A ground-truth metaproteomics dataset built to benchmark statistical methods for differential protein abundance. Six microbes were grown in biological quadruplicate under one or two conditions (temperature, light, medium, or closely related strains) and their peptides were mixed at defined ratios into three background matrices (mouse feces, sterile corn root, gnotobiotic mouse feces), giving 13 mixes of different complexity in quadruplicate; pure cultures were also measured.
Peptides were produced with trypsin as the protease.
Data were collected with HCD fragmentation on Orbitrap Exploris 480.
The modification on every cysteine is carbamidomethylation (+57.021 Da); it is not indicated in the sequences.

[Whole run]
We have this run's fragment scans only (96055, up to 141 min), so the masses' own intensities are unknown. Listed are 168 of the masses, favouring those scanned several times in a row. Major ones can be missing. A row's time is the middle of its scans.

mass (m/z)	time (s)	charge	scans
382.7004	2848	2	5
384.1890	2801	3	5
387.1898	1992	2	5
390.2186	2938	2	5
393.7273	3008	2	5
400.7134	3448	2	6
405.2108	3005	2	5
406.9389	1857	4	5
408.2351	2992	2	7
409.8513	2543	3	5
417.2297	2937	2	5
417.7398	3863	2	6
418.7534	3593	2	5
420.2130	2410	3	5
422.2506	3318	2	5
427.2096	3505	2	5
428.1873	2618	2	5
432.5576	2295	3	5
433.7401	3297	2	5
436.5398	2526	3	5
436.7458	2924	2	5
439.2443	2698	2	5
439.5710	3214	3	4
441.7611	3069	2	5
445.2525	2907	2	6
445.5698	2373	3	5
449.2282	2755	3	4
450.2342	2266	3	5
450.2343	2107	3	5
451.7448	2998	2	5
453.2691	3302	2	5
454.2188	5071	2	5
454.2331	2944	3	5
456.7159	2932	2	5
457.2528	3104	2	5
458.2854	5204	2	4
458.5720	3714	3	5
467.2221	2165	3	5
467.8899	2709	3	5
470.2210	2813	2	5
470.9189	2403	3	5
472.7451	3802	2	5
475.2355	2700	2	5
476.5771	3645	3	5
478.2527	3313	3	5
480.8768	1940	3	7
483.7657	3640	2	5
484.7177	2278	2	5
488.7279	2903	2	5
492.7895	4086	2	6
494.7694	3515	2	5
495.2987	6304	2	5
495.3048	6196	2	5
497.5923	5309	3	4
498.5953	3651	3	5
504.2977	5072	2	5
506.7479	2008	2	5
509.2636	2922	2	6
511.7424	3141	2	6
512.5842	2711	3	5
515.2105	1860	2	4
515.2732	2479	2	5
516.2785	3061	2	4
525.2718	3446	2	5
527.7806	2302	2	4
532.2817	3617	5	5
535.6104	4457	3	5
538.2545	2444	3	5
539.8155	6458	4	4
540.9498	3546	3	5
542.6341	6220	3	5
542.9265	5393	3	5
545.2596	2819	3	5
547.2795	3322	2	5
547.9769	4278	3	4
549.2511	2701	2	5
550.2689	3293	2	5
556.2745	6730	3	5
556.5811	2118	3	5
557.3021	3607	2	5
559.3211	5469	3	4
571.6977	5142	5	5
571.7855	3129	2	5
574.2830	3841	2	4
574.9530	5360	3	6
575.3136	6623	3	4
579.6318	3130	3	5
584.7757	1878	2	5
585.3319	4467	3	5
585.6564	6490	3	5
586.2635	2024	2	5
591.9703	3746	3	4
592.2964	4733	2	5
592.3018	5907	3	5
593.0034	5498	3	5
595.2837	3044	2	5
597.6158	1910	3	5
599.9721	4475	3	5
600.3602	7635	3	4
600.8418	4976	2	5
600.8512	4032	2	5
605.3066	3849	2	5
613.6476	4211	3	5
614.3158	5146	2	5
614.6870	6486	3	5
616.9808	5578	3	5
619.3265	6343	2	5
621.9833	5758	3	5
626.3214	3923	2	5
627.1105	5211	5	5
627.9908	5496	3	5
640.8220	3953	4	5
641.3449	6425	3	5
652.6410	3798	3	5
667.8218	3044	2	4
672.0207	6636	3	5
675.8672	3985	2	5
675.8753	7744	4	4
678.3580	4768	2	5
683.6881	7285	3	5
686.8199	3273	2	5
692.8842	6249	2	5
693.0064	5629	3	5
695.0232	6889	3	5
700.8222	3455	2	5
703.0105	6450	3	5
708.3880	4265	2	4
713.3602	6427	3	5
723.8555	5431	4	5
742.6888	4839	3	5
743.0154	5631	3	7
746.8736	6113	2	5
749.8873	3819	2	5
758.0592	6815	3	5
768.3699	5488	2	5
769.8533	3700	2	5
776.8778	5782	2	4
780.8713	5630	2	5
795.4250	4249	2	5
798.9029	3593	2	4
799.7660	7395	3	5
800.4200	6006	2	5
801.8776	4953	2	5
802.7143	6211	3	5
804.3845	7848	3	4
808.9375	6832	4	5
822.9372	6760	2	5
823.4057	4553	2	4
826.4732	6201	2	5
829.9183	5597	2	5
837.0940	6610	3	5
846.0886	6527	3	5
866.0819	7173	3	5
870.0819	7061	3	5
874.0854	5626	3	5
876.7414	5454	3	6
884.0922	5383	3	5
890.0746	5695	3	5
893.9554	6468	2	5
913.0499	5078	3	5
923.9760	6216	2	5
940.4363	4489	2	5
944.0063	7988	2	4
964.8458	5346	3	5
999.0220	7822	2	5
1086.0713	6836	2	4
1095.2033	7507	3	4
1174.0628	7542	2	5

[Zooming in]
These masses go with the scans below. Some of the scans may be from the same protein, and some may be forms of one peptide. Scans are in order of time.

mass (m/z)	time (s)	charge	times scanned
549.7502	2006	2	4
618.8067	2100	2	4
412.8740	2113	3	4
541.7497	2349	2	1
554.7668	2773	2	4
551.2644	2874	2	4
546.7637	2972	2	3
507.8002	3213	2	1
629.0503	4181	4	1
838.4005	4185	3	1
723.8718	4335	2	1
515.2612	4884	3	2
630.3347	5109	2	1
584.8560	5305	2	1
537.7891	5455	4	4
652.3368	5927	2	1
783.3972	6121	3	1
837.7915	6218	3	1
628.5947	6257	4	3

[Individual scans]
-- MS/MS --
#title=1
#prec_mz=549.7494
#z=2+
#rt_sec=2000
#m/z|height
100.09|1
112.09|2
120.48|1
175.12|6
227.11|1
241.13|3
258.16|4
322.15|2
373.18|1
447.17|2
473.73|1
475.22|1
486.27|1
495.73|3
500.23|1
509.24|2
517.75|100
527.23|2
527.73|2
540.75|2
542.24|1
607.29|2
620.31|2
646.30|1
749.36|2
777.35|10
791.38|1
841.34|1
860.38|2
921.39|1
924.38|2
Ranked matches:
- TRVECMM(ox)R, 95%
- TRVECM(ox)MR, 5%
Protein: Biotin carboxylase (accC1, Q1MHI3, Rhizobium johnstonii)
Peak identities for the leading candidate: 112.09 R-NH3 immonium, 175.12 y1, 241.13 b2-NH3, 258.16 b2, 322.15 y2, 486.27 b4, 517.75 p-CH4SO++, 540.75 p-H2O++, 646.30 b5, 777.35 b6, 841.34 y6, 860.38 b7-CH4SO, 924.38 b7

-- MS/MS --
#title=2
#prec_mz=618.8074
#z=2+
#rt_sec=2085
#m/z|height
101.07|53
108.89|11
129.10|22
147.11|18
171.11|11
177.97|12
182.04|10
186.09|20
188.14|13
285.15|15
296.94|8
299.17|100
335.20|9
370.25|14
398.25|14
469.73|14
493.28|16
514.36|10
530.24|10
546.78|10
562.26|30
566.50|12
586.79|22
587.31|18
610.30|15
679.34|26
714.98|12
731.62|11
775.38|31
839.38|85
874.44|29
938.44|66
Ranked matches:
- IGQVCADAM(ox)KK, 99%
Protein: Biotin carboxylase (accC1, Q1MHI3, Rhizobium johnstonii)
Peak identities: 101.07 Q immonium, 129.10 y1-H2O, 147.11 y1, 171.11 b2, 186.09 int GQ, 285.15 int GQV, 299.17 b3, 493.28 y4, 562.26 y10++, 610.30 p-NH3++, 679.34 y6, 839.38 y7, 874.44 y8-CH4SO, 938.44 y8

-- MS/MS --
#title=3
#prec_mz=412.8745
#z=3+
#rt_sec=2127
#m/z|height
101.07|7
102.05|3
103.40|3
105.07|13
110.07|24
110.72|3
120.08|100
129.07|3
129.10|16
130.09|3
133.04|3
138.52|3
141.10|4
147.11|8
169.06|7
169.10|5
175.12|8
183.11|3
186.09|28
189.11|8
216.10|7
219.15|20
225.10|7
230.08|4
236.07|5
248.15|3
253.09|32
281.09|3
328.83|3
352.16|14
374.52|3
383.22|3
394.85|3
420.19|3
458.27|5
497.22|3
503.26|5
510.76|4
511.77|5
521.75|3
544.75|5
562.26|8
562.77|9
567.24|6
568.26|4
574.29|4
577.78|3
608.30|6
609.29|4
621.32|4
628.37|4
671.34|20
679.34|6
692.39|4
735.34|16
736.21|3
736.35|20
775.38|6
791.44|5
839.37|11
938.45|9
The same neutral mass as scan 2, in a different charge state. The peaks in common include that scan's y1, y6, y7, y8 and y10++.
Ranked matches:
- IGQVCADAM(ox)KK, 90%
Protein: Biotin carboxylase (accC1, Q1MHI3, Rhizobium johnstonii)
Peak identities: 101.07 Q immonium, 129.10 y1-H2O, 130.09 y1-NH3, 133.04 C(cam) immonium, 147.11 y1, 420.19 y7++, 562.26 y10++, 562.77 y10++ isotope, 608.30 y5, 679.34 y6, 839.37 y7, 938.45 y8

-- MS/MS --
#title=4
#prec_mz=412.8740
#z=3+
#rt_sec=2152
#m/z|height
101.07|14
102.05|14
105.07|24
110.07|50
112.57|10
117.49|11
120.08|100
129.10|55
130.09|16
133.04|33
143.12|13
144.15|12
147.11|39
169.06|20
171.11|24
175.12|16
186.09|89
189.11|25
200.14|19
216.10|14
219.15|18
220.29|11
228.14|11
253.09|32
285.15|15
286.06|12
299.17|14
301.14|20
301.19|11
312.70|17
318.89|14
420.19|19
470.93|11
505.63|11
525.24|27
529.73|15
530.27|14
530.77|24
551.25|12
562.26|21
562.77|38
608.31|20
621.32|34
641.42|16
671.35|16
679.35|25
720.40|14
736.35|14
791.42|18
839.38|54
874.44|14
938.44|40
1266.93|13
The same neutral mass as scan 2, at another charge. Shared peaks include scan 2's b2, b3, y1, y6, y7, y8 and y10++.
Ranked matches:
- IGQVCADAM(ox)KK, 99%
Protein: Biotin carboxylase (accC1, Q1MHI3, Rhizobium johnstonii)
Peak identities: 101.07 Q immonium, 129.10 y1-H2O, 130.09 y1-NH3, 133.04 C(cam) immonium, 143.12 a2, 147.11 y1, 171.11 b2, 285.15 int GQV, 299.17 b3, 420.19 y7++, 525.24 y9-NH3++, 530.27 y10-CH4SO++, 562.26 y10++, 608.31 y5, 679.35 y6, 839.38 y7, 938.44 y8

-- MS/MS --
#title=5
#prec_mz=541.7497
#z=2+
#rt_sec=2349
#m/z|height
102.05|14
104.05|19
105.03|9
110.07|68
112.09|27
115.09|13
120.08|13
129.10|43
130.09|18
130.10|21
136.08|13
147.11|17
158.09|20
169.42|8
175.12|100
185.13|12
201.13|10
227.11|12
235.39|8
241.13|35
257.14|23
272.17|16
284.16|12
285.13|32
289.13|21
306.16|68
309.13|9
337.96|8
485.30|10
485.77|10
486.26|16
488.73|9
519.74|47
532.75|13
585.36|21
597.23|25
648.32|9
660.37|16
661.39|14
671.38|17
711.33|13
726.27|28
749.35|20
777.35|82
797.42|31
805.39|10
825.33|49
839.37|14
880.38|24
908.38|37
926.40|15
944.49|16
Compared with scan 1, this peptide measures about 16.00 Da lighter. Shared peaks include scan 1's b4, b6 and y1. Moved by the same mass: that scan's b7 to 908.38, y2 to 306.16, y6 to 825.33.
Ranked matches:
- TRVECMMR, 98%
Protein: Biotin carboxylase (accC1, Q1MHI3, Rhizobium johnstonii)
Peak identities: 102.05 E immonium, 104.05 M immonium, 112.09 R-NH3 immonium, 158.09 y1-NH3, 175.12 y1, 241.13 b2-NH3, 289.13 y2-NH3, 306.16 y2, 486.26 b4, 532.75 p-H2O++, 597.23 y4, 726.27 y5, 777.35 b6, 825.33 y6, 880.38 a7, 908.38 b7

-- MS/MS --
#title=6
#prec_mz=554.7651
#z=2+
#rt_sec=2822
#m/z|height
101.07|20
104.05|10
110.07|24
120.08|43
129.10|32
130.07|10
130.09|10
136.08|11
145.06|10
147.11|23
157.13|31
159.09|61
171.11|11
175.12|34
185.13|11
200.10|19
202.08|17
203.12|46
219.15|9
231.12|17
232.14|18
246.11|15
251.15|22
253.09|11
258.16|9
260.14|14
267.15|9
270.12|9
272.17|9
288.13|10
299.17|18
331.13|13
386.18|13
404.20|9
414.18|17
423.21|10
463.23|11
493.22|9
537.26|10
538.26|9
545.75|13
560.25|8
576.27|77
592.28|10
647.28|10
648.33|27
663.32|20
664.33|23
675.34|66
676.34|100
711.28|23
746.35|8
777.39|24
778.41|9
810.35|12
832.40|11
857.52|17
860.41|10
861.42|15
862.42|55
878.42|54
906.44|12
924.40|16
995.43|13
Against scan 4, the neutral mass is about 128.08 Da lighter. Recurring here: scan 4's b2, b3 and y1. Shifted by that mass: scan 4's y7 to 711.28 (y6 here), y8 to 810.35 (y7 here).
Ranked matches:
- IGQVCADAM(ox)K, 90%
Protein: Biotin carboxylase (accC1, Q1MHI3, Rhizobium johnstonii)
Peak identities: 101.07 Q immonium, 104.05 M immonium, 129.10 y1-H2O, 130.09 y1-NH3, 147.11 y1, 171.11 b2, 299.17 b3, 545.75 p-H2O++, 647.28 y6-CH4SO, 711.28 y6, 810.35 y7, 995.43 y9
Likely co-fragmented peptide: SGTWVNTEGR (2+, m/z 553.76): 145.06 b2, 175.12 y1, 232.14 y2, 246.11 b3, 576.27 y5, 675.34 y6, 746.35 b7, 861.42 y7

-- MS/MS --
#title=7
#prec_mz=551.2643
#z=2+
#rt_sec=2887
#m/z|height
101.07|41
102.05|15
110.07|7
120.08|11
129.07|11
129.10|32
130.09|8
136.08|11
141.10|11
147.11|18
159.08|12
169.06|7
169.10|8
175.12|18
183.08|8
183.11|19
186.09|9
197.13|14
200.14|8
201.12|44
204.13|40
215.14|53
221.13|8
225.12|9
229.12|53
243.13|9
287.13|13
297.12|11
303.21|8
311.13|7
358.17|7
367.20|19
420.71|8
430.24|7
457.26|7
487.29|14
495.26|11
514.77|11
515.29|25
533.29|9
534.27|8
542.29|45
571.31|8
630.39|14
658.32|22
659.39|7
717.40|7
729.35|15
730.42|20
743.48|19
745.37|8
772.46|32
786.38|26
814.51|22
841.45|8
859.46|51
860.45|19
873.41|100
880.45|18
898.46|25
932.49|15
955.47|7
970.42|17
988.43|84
Ranked matches:
- IDSGAYQGYK, 99%
Protein: Biotin carboxylase (accC1, Q1MHI3, Rhizobium johnstonii)
Peak identities: 101.07 Q immonium, 129.10 y1-H2O, 130.09 y1-NH3, 136.08 Y immonium, 147.11 y1, 201.12 a2, 229.12 b2, 367.20 y3, 495.26 y4, 658.32 y5, 729.35 y6, 786.38 y7, 873.41 y8, 970.42 y9-H2O, 988.43 y9
Likely co-fragmented peptide: TGQALDVIKR (2+, m/z 550.82): 159.08 b2, 175.12 y1, 287.13 b3, 303.21 y2, 358.17 b4, 630.39 y5, 743.48 y6, 814.51 y7

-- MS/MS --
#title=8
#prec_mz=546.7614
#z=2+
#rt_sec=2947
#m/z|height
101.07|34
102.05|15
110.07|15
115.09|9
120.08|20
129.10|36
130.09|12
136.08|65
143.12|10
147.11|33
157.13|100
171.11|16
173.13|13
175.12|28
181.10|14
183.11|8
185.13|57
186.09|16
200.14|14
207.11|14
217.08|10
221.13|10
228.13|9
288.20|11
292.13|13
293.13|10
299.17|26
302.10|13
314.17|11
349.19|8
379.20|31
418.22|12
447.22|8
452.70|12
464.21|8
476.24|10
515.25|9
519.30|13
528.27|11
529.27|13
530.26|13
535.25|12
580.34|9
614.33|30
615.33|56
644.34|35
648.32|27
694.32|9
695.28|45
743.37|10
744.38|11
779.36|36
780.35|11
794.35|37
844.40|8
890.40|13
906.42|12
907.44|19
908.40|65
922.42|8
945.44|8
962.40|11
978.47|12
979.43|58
Relative to scan 6, the neutral mass is about 16.01 Da lighter. Recurring here: that scan's b2, b3 and y1. Moved by the same mass: that scan's y6 to 695.28, y7 to 794.35, y9 to 979.43.
Ranked matches:
- IGQVCADAMK, 99%
Protein: Biotin carboxylase (accC1, Q1MHI3, Rhizobium johnstonii)
Peak identities: 101.07 Q immonium, 129.10 y1-H2O, 130.09 y1-NH3, 143.12 a2, 147.11 y1, 171.11 b2, 299.17 b3, 349.19 y3, 452.70 y8-H2O++, 464.21 y4, 535.25 y5, 695.28 y6, 794.35 y7, 922.42 y8, 962.40 y9-NH3, 979.43 y9

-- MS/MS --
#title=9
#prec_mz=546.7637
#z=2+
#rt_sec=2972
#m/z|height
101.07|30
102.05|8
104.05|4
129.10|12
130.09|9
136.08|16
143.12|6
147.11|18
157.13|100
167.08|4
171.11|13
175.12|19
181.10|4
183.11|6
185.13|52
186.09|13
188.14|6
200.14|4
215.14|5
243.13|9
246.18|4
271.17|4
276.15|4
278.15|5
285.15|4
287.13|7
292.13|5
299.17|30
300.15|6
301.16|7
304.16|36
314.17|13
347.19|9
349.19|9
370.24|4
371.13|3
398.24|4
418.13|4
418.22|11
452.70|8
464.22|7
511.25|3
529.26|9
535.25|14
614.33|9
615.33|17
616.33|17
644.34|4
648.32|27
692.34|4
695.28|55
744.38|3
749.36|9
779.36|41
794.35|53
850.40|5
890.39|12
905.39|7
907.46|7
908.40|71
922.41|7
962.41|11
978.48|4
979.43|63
The same precursor as scan 8 and at about the same time. The peaks in common include that scan's y1, y3, y4, y5, y6, y7, y8 and y9.
Ranked matches:
- IGQVCADAMK, 99%
Protein: Biotin carboxylase (accC1, Q1MHI3, Rhizobium johnstonii)
Peak identities: 101.07 Q immonium, 104.05 M immonium, 129.10 y1-H2O, 130.09 y1-NH3, 143.12 a2, 147.11 y1, 171.11 b2, 271.17 a3, 278.15 y2, 285.15 int GQV, 299.17 b3, 349.19 y3, 370.24 a4, 398.24 b4, 452.70 y8-H2O++, 464.22 y4, 535.25 y5, 695.28 y6, 794.35 y7, 905.39 y8-NH3, 922.41 y8, 962.41 y9-NH3, 979.43 y9

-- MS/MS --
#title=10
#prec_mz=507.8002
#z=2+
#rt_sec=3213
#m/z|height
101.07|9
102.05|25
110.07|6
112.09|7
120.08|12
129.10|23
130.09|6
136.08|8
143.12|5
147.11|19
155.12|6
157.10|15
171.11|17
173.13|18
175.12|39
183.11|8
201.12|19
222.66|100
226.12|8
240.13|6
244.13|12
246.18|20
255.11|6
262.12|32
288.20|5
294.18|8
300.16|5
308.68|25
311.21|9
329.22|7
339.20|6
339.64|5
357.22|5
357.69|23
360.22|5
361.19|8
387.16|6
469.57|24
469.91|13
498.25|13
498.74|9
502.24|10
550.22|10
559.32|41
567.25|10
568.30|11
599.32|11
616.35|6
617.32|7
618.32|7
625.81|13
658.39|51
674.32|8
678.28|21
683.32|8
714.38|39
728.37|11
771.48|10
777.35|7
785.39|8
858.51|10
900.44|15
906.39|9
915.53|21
Ranked matches:
- VGSIVGQNLK, 99%
Protein: Transmembrane ion efflux system protein (RL0682, Q1MLH7, Rhizobium johnstonii)
Peak identities: 101.07 Q immonium, 129.10 a2, 130.09 y1-NH3, 147.11 y1, 157.10 b2, 226.12 b3-H2O, 244.13 b3, 329.22 a4, 339.20 b4-H2O, 357.22 b4, 559.32 y5, 658.39 y6, 771.48 y7, 858.51 y8, 915.53 y9

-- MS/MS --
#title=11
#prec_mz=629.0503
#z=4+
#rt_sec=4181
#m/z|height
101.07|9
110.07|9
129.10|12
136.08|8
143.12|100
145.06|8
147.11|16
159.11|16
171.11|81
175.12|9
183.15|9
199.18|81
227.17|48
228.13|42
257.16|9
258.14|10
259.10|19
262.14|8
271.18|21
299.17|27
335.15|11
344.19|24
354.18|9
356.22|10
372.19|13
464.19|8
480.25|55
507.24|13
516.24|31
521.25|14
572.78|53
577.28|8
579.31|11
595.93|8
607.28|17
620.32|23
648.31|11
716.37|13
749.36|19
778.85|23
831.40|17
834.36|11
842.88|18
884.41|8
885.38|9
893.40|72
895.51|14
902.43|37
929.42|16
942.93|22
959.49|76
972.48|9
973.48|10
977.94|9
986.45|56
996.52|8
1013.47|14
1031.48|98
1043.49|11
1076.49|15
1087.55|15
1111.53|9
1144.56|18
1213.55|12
Ranked matches:
- VASGGGLSVTQDEVHFSGHAIECR, 99%
Protein: Biotin carboxylase (accC1, Q1MHI3, Rhizobium johnstonii)
Peak identities: 101.07 Q immonium, 110.07 H immonium, 143.12 a2, 171.11 b2, 175.12 y1, 228.13 int GGL, 258.14 b3, 259.10 int SGGG, 335.15 y2, 344.19 a5, 354.18 b5-H2O, 372.19 b5, 464.19 y3, 577.28 y4, 595.93 y15+++, 607.28 y10++, 648.31 y5, 778.85 y13++, 834.36 y14-NH3++, 842.88 y14++, 893.40 y15++, 929.42 y8, 942.93 y16++, 977.94 y17-NH3++, 986.45 y17++, 1076.49 y9, 1213.55 y10
Likely co-fragmented peptide: ILEADHFGLDK (2+, m/z 629.33): 147.11 y1, 227.17 b2, 262.14 y2, 356.22 b3, 579.31 y5, 716.37 y6, 831.40 y7, 902.43 y8, 996.52 b9, 1031.48 y9, 1111.53 b10, 1144.56 y10

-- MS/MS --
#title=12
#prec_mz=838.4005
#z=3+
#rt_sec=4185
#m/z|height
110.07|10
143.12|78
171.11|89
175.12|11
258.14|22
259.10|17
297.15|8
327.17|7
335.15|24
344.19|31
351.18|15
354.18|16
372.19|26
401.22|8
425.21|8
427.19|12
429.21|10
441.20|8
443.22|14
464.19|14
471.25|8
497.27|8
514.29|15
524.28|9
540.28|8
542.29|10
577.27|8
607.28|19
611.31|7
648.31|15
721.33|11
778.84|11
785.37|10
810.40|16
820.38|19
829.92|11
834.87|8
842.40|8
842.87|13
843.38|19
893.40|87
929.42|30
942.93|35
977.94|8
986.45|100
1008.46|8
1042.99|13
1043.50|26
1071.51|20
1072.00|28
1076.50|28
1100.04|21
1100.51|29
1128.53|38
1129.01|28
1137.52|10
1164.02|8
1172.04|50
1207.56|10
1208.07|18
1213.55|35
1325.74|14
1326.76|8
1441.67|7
The same neutral mass as scan 11, at another charge and at about the same time. Shared peaks include that scan's y9, y10, y10++, y13++, y14++, y15++, y16++ and y17++.
Ranked matches:
- VASGGGLSVTQDEVHFSGHAIECR, 99%
Protein: Biotin carboxylase (accC1, Q1MHI3, Rhizobium johnstonii)
Peak identities: 110.07 H immonium, 143.12 a2, 171.11 b2, 175.12 y1, 258.14 b3, 259.10 int SGGG, 297.15 b4-H2O, 335.15 y2, 344.19 a5, 354.18 b5-H2O, 372.19 b5, 401.22 a6, 429.21 b6, 464.19 y3, 514.29 a7, 524.28 b7-H2O, 542.29 b7, 577.27 y4, 607.28 y10++, 611.31 b8-H2O, 648.31 y5, 721.33 y12++, 778.84 y13++, 785.37 y6, 842.40 y7, 842.87 y14++, 843.38 y14++ isotope, 893.40 y15++, 929.42 y8, 942.93 y16++, 977.94 y17-NH3++, 986.45 y17++, 1042.99 y18++, 1071.51 y19++, 1072.00 y19++ isotope, 1076.50 y9, 1128.53 y21++, 1172.04 y22++, 1207.56 y23++, 1213.55 y10, 1441.67 y12

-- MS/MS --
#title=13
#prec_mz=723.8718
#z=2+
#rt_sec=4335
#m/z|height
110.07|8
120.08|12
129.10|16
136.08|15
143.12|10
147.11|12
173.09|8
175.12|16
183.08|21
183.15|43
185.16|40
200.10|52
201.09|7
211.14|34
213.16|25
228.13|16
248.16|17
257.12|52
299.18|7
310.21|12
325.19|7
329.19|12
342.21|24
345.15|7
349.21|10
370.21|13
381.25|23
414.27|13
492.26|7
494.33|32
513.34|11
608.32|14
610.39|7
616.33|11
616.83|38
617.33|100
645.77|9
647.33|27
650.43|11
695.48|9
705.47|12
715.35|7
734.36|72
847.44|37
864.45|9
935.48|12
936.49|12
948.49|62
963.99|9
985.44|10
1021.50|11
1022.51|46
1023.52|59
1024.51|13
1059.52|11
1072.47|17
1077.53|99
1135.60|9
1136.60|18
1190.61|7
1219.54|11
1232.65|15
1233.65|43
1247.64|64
Ranked matches:
- AQGIETLSGNAVMR, 98%
Protein: Transmembrane ion efflux system protein (RL0682, Q1MLH7, Rhizobium johnstonii)
Peak identities: 175.12 y1, 183.08 b2-NH3, 200.10 b2, 257.12 b3, 342.21 a4, 370.21 b4, 647.33 y6, 734.36 y7, 847.44 y8, 948.49 y9, 1024.51 b11-H2O, 1059.52 y10-H2O, 1077.53 y10, 1190.61 y11, 1247.64 y12
Likely co-fragmented peptide: GAVFSSNYEYPGR (2+, m/z 723.84): 228.13 b3, 329.19 y3, 985.44 y8, 1072.47 y9, 1219.54 y10

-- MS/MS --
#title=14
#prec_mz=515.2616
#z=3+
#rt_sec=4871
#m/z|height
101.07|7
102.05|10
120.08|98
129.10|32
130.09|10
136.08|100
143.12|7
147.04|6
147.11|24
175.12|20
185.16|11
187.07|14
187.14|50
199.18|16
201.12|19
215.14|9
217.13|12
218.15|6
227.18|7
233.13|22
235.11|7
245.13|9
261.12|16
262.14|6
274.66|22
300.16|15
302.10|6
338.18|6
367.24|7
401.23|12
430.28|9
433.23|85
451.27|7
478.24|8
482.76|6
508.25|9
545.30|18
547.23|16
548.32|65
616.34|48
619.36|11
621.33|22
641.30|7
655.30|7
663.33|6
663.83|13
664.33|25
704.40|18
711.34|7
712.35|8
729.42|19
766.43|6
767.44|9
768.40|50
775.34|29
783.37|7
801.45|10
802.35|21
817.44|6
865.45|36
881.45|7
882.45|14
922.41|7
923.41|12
Ranked matches: not identified
Part of the spectrum fits: EGLIADIAAR (2+, m/z 514.79): 175.12 y1, 187.07 b2, 300.16 b3, 430.28 y4, 545.30 y5, 616.34 y6, 729.42 y7

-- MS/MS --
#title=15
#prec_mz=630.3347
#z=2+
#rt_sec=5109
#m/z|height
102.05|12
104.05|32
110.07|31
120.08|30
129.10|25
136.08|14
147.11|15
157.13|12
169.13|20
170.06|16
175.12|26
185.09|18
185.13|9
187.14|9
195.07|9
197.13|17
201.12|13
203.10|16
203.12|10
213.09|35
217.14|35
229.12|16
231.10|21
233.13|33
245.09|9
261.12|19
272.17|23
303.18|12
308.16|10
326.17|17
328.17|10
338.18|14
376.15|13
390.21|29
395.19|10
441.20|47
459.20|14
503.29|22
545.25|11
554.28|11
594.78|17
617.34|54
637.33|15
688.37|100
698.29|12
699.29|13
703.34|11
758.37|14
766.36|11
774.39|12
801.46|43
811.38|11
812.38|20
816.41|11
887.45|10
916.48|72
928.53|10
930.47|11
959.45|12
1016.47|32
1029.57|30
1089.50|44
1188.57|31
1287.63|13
Ranked matches:
- ETLDLANLSGAR, 99%
Protein: Transmembrane ion efflux system protein (RL0682, Q1MLH7, Rhizobium johnstonii)
Peak identities: 102.05 a1, 157.13 int LA-CO, 175.12 y1, 185.13 int LA, 201.12 int LS, 203.10 a2, 213.09 b2-H2O, 231.10 b2, 303.18 y3, 326.17 b3-H2O, 390.21 y4, 441.20 b4-H2O, 459.20 b4, 503.29 y5, 554.28 b5-H2O, 617.34 y6, 688.37 y7, 801.46 y8, 916.48 y9, 1029.57 y10
Likely co-fragmented peptide: M(ox)LDPMVVGEEHYEVAR (3+, m/z 630.96): 261.12 b2, 376.15 b3, 637.33 y5, 774.39 y6, 1089.50 y9, 1188.57 y10, 1287.63 y11

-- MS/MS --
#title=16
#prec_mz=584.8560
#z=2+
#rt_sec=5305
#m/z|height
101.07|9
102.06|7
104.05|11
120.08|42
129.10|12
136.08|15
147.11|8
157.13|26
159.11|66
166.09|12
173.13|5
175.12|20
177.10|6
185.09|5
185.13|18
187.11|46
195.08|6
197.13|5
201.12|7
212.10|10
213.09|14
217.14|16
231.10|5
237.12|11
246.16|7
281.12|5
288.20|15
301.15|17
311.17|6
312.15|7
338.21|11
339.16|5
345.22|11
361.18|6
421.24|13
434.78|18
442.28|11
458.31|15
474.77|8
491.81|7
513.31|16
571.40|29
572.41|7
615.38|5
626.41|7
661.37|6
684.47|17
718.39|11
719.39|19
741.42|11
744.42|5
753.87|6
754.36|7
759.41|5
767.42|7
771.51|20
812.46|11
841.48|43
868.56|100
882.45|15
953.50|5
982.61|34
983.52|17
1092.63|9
Ranked matches:
- SVNPSILIVAR, 99%
Protein: Transmembrane ion efflux system protein (RL0682, Q1MLH7, Rhizobium johnstonii)
Peak identities: 159.11 a2, 173.13 int SI-CO, 175.12 y1, 185.09 int PS, 187.11 b2, 201.12 int SI, 212.10 int NP, 246.16 y2, 301.15 b3, 311.17 int VNP, 345.22 y3, 434.78 y8++, 458.31 y4, 491.81 y9++, 571.40 y5, 684.47 y6, 771.51 y7, 868.56 y8, 982.61 y9

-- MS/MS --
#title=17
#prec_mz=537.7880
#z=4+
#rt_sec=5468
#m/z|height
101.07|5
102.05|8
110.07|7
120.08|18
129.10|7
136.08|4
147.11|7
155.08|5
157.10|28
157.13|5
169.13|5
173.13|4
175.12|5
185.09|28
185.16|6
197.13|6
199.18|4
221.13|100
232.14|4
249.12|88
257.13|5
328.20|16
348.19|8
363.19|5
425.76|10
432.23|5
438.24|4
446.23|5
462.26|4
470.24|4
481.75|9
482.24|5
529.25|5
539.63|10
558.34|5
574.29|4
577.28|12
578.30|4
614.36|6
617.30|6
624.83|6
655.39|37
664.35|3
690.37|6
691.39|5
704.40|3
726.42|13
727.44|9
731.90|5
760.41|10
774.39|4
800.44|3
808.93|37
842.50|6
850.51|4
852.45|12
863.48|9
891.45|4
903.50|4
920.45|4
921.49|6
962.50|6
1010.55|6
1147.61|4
Ranked matches:
- TFVPSPGTITHFHAPGGLGVR, 99%
Protein: Biotin carboxylase (accC1, Q1MHI3, Rhizobium johnstonii)
Peak identities: 110.07 H immonium, 120.08 F immonium, 129.10 int GV-CO, 155.08 int PG, 157.10 int GV, 169.13 int VP-CO, 175.12 y1, 185.09 int PS, 197.13 int VP, 221.13 a2, 249.12 b2, 328.20 y7++, 348.19 b3, 539.63 y16+++, 558.34 y6, 624.83 y12++, 655.39 y7, 726.42 y8, 731.90 y14++, 760.41 y15++, 808.93 y16++, 852.45 y17++, 863.48 y9, 1010.55 y10, 1147.61 y11
Likely co-fragmented peptide: VIDHLLTEIDVTDK (3+, m/z 537.63): 147.11 y1, 363.19 y3, 462.26 y4, 577.28 y5, 690.37 y6, 920.45 y8

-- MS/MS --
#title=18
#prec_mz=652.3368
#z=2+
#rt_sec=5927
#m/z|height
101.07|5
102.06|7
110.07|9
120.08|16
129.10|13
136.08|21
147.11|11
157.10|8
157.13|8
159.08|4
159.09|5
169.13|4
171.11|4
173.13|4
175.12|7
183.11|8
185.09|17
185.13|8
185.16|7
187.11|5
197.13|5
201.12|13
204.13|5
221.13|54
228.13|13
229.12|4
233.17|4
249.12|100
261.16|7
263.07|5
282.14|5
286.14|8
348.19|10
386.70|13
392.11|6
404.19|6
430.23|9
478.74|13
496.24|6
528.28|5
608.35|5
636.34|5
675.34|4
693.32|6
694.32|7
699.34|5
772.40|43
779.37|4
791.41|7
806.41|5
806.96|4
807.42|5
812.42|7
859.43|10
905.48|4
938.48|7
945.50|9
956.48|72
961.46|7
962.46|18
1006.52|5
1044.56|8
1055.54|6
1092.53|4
Against scan 17, this peptide measures about 844.46 Da lighter. Shared peaks include scan 17's b2 and b3. Shifted by that mass, divided by the ion's charge: that scan's y16++ to 386.70 (y7++ here), y17++ to 430.23 (y8++ here).
Ranked matches:
- TFVPSPGTITHF, 99%
Protein: Biotin carboxylase (accC1, Q1MHI3, Rhizobium johnstonii)
Peak identities: 110.07 H immonium, 120.08 F immonium, 157.10 int PS-CO, 159.08 int GT, 169.13 int VP-CO, 185.09 int PS, 197.13 int VP, 221.13 a2, 249.12 b2, 282.14 int PSP, 348.19 b3, 386.70 y7++, 404.19 y3, 430.23 y8++, 478.74 y9++, 528.28 y10++, 675.34 y6, 772.40 y7, 859.43 y8, 938.48 y9-H2O, 956.48 y9, 1055.54 y10

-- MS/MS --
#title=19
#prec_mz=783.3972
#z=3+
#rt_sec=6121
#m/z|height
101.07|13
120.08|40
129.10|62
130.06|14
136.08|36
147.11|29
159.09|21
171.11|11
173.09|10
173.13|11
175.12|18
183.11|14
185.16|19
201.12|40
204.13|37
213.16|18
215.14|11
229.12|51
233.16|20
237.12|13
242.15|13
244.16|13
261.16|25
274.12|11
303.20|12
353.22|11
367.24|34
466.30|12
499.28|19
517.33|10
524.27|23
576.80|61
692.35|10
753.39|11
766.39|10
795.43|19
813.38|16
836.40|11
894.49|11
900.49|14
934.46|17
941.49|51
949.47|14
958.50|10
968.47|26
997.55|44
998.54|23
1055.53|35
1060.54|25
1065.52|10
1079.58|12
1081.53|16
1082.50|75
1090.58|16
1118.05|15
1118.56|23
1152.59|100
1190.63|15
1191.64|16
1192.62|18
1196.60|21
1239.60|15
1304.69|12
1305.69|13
Ranked matches:
- IDSGAYQGYKIPPYYDSLIGK, 90%
Protein: Biotin carboxylase (accC1, Q1MHI3, Rhizobium johnstonii)
Peak identities: 101.07 Q immonium, 129.10 y1-H2O, 136.08 Y immonium, 147.11 y1, 201.12 a2, 204.13 y2, 229.12 b2, 517.33 y5, 576.80 y10++, 795.43 y7, 958.50 y8, 1055.53 y9, 1060.54 y19++, 1118.05 y20++, 1118.56 y20++ isotope, 1152.59 y10, 1196.60 b11

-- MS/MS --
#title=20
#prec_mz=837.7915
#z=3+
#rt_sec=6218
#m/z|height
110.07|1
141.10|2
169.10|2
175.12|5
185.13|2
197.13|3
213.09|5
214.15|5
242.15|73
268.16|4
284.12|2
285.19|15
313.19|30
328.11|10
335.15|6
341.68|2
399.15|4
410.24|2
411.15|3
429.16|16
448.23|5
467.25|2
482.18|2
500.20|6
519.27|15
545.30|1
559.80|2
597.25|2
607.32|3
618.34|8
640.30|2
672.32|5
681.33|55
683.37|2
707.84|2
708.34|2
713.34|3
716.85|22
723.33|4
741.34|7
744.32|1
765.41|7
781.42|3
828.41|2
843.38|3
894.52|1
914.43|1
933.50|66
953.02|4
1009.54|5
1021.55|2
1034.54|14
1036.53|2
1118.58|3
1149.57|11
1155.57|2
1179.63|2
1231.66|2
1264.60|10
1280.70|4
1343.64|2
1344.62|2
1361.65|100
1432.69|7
Ranked matches:
- LQVEHPITEAITGIDLVHEQIR, 99%
Protein: Biotin carboxylase (accC1, Q1MHI3, Rhizobium johnstonii)
Peak identities: 110.07 H immonium, 175.12 y1, 214.15 a2, 242.15 b2, 341.68 y5++, 545.30 y4, 559.80 b10++, 607.32 b5, 781.42 y6, 894.52 y7, 953.02 y17++, 1009.54 y8, 1021.55 y18++, 1118.58 b10, 1179.63 y10, 1231.66 b11, 1280.70 y11
Likely co-fragmented peptide: AGIAPDDTPAFVALCR (2+, m/z 837.42): 313.19 b4, 335.15 y2, 410.24 b5, 448.23 y3, 519.27 y4, 618.34 y5, 640.30 b7, 741.34 b8, 765.41 y6, 933.50 y8, 1034.54 y9, 1149.57 y10, 1155.57 b12, 1264.60 y11, 1361.65 y12, 1432.69 y13

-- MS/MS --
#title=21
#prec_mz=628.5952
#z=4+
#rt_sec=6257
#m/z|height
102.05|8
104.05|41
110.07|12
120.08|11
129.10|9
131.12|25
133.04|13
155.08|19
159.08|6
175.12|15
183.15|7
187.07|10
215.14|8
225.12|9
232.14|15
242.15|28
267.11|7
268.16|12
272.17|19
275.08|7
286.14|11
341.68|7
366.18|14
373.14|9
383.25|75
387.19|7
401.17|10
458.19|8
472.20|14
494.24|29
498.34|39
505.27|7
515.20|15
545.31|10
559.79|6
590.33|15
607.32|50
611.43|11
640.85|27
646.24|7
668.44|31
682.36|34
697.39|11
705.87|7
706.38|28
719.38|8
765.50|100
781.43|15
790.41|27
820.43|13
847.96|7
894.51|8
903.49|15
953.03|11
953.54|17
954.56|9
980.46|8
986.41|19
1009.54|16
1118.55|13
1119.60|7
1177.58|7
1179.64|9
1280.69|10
Same neutral mass as scan 20, in a different charge state. Recurring here: scan 20's y4, y5++, y6, y7, y8, y10, y11 and y17++.
Ranked matches:
- LQVEHPITEAITGIDLVHEQIR, 99%
Protein: Biotin carboxylase (accC1, Q1MHI3, Rhizobium johnstonii)
Peak identities: 102.05 E immonium, 110.07 H immonium, 175.12 y1, 225.12 b2-NH3, 242.15 b2, 341.68 y5++, 366.18 int VEH, 387.19 int TGID, 494.24 int QVEH, 505.27 y8++, 545.31 y4, 559.79 b10++, 590.33 y10++, 607.32 b5, 640.85 y11++, 682.36 y5, 697.39 y12++, 781.43 y6, 847.96 y15++, 894.51 y7, 953.03 y17++, 953.54 y17++ isotope, 1009.54 y8, 1179.64 y10, 1280.69 y11
Likely co-fragmented peptide: ADVDAPSGSEGMPGIIIPR (3+, m/z 627.98): 187.07 b2, 272.17 y2, 286.14 b3, 401.17 b4, 472.20 b5, 498.34 y4, 668.44 y6, 765.50 y7, 986.41 b11

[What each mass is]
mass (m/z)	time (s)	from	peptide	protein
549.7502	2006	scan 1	TRVECMM(ox)R (site uncertain)	accC1
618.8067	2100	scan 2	IGQVCADAM(ox)KK	accC1
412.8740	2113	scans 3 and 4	IGQVCADAM(ox)KK	accC1
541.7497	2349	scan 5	TRVECMMR	accC1
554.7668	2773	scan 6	IGQVCADAM(ox)K	accC1
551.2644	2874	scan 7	IDSGAYQGYK	accC1
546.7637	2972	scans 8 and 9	IGQVCADAMK	accC1
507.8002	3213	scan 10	VGSIVGQNLK	Transmembrane ion efflux system protein (Q1MLH7)
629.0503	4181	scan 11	VASGGGLSVTQDEVHFSGHAIECR	accC1
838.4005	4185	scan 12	VASGGGLSVTQDEVHFSGHAIECR	accC1
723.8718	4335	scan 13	AQGIETLSGNAVMR	Transmembrane ion efflux system protein (Q1MLH7)
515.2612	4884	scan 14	unknown	-
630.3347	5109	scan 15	ETLDLANLSGAR	Transmembrane ion efflux system protein (Q1MLH7)
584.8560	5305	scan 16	SVNPSILIVAR	Transmembrane ion efflux system protein (Q1MLH7)
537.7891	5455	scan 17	TFVPSPGTITHFHAPGGLGVR	accC1
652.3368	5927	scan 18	TFVPSPGTITHF	accC1
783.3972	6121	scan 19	IDSGAYQGYKIPPYYDSLIGK	accC1
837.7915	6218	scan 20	LQVEHPITEAITGIDLVHEQIR	accC1
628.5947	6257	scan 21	LQVEHPITEAITGIDLVHEQIR	accC1

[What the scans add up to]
- Scans 1, 2, 3, 4, 5, 6, 7, 8, 9, 11, 12, 17, 18, 19, 20 and 21: 9 peptides of Biotin carboxylase (accC1, Q1MHI3, Rhizobium johnstonii). These scans cover residues 257-267, 294-339, 347-388 and 395-402 of its 451 residues.
- Scans 10, 13, 15 and 16: 4 peptides of Transmembrane ion efflux system protein (RL0682, Q1MLH7, Rhizobium johnstonii). These scans cover residues 458-467, 488-513 and 534-544 of its 607 residues.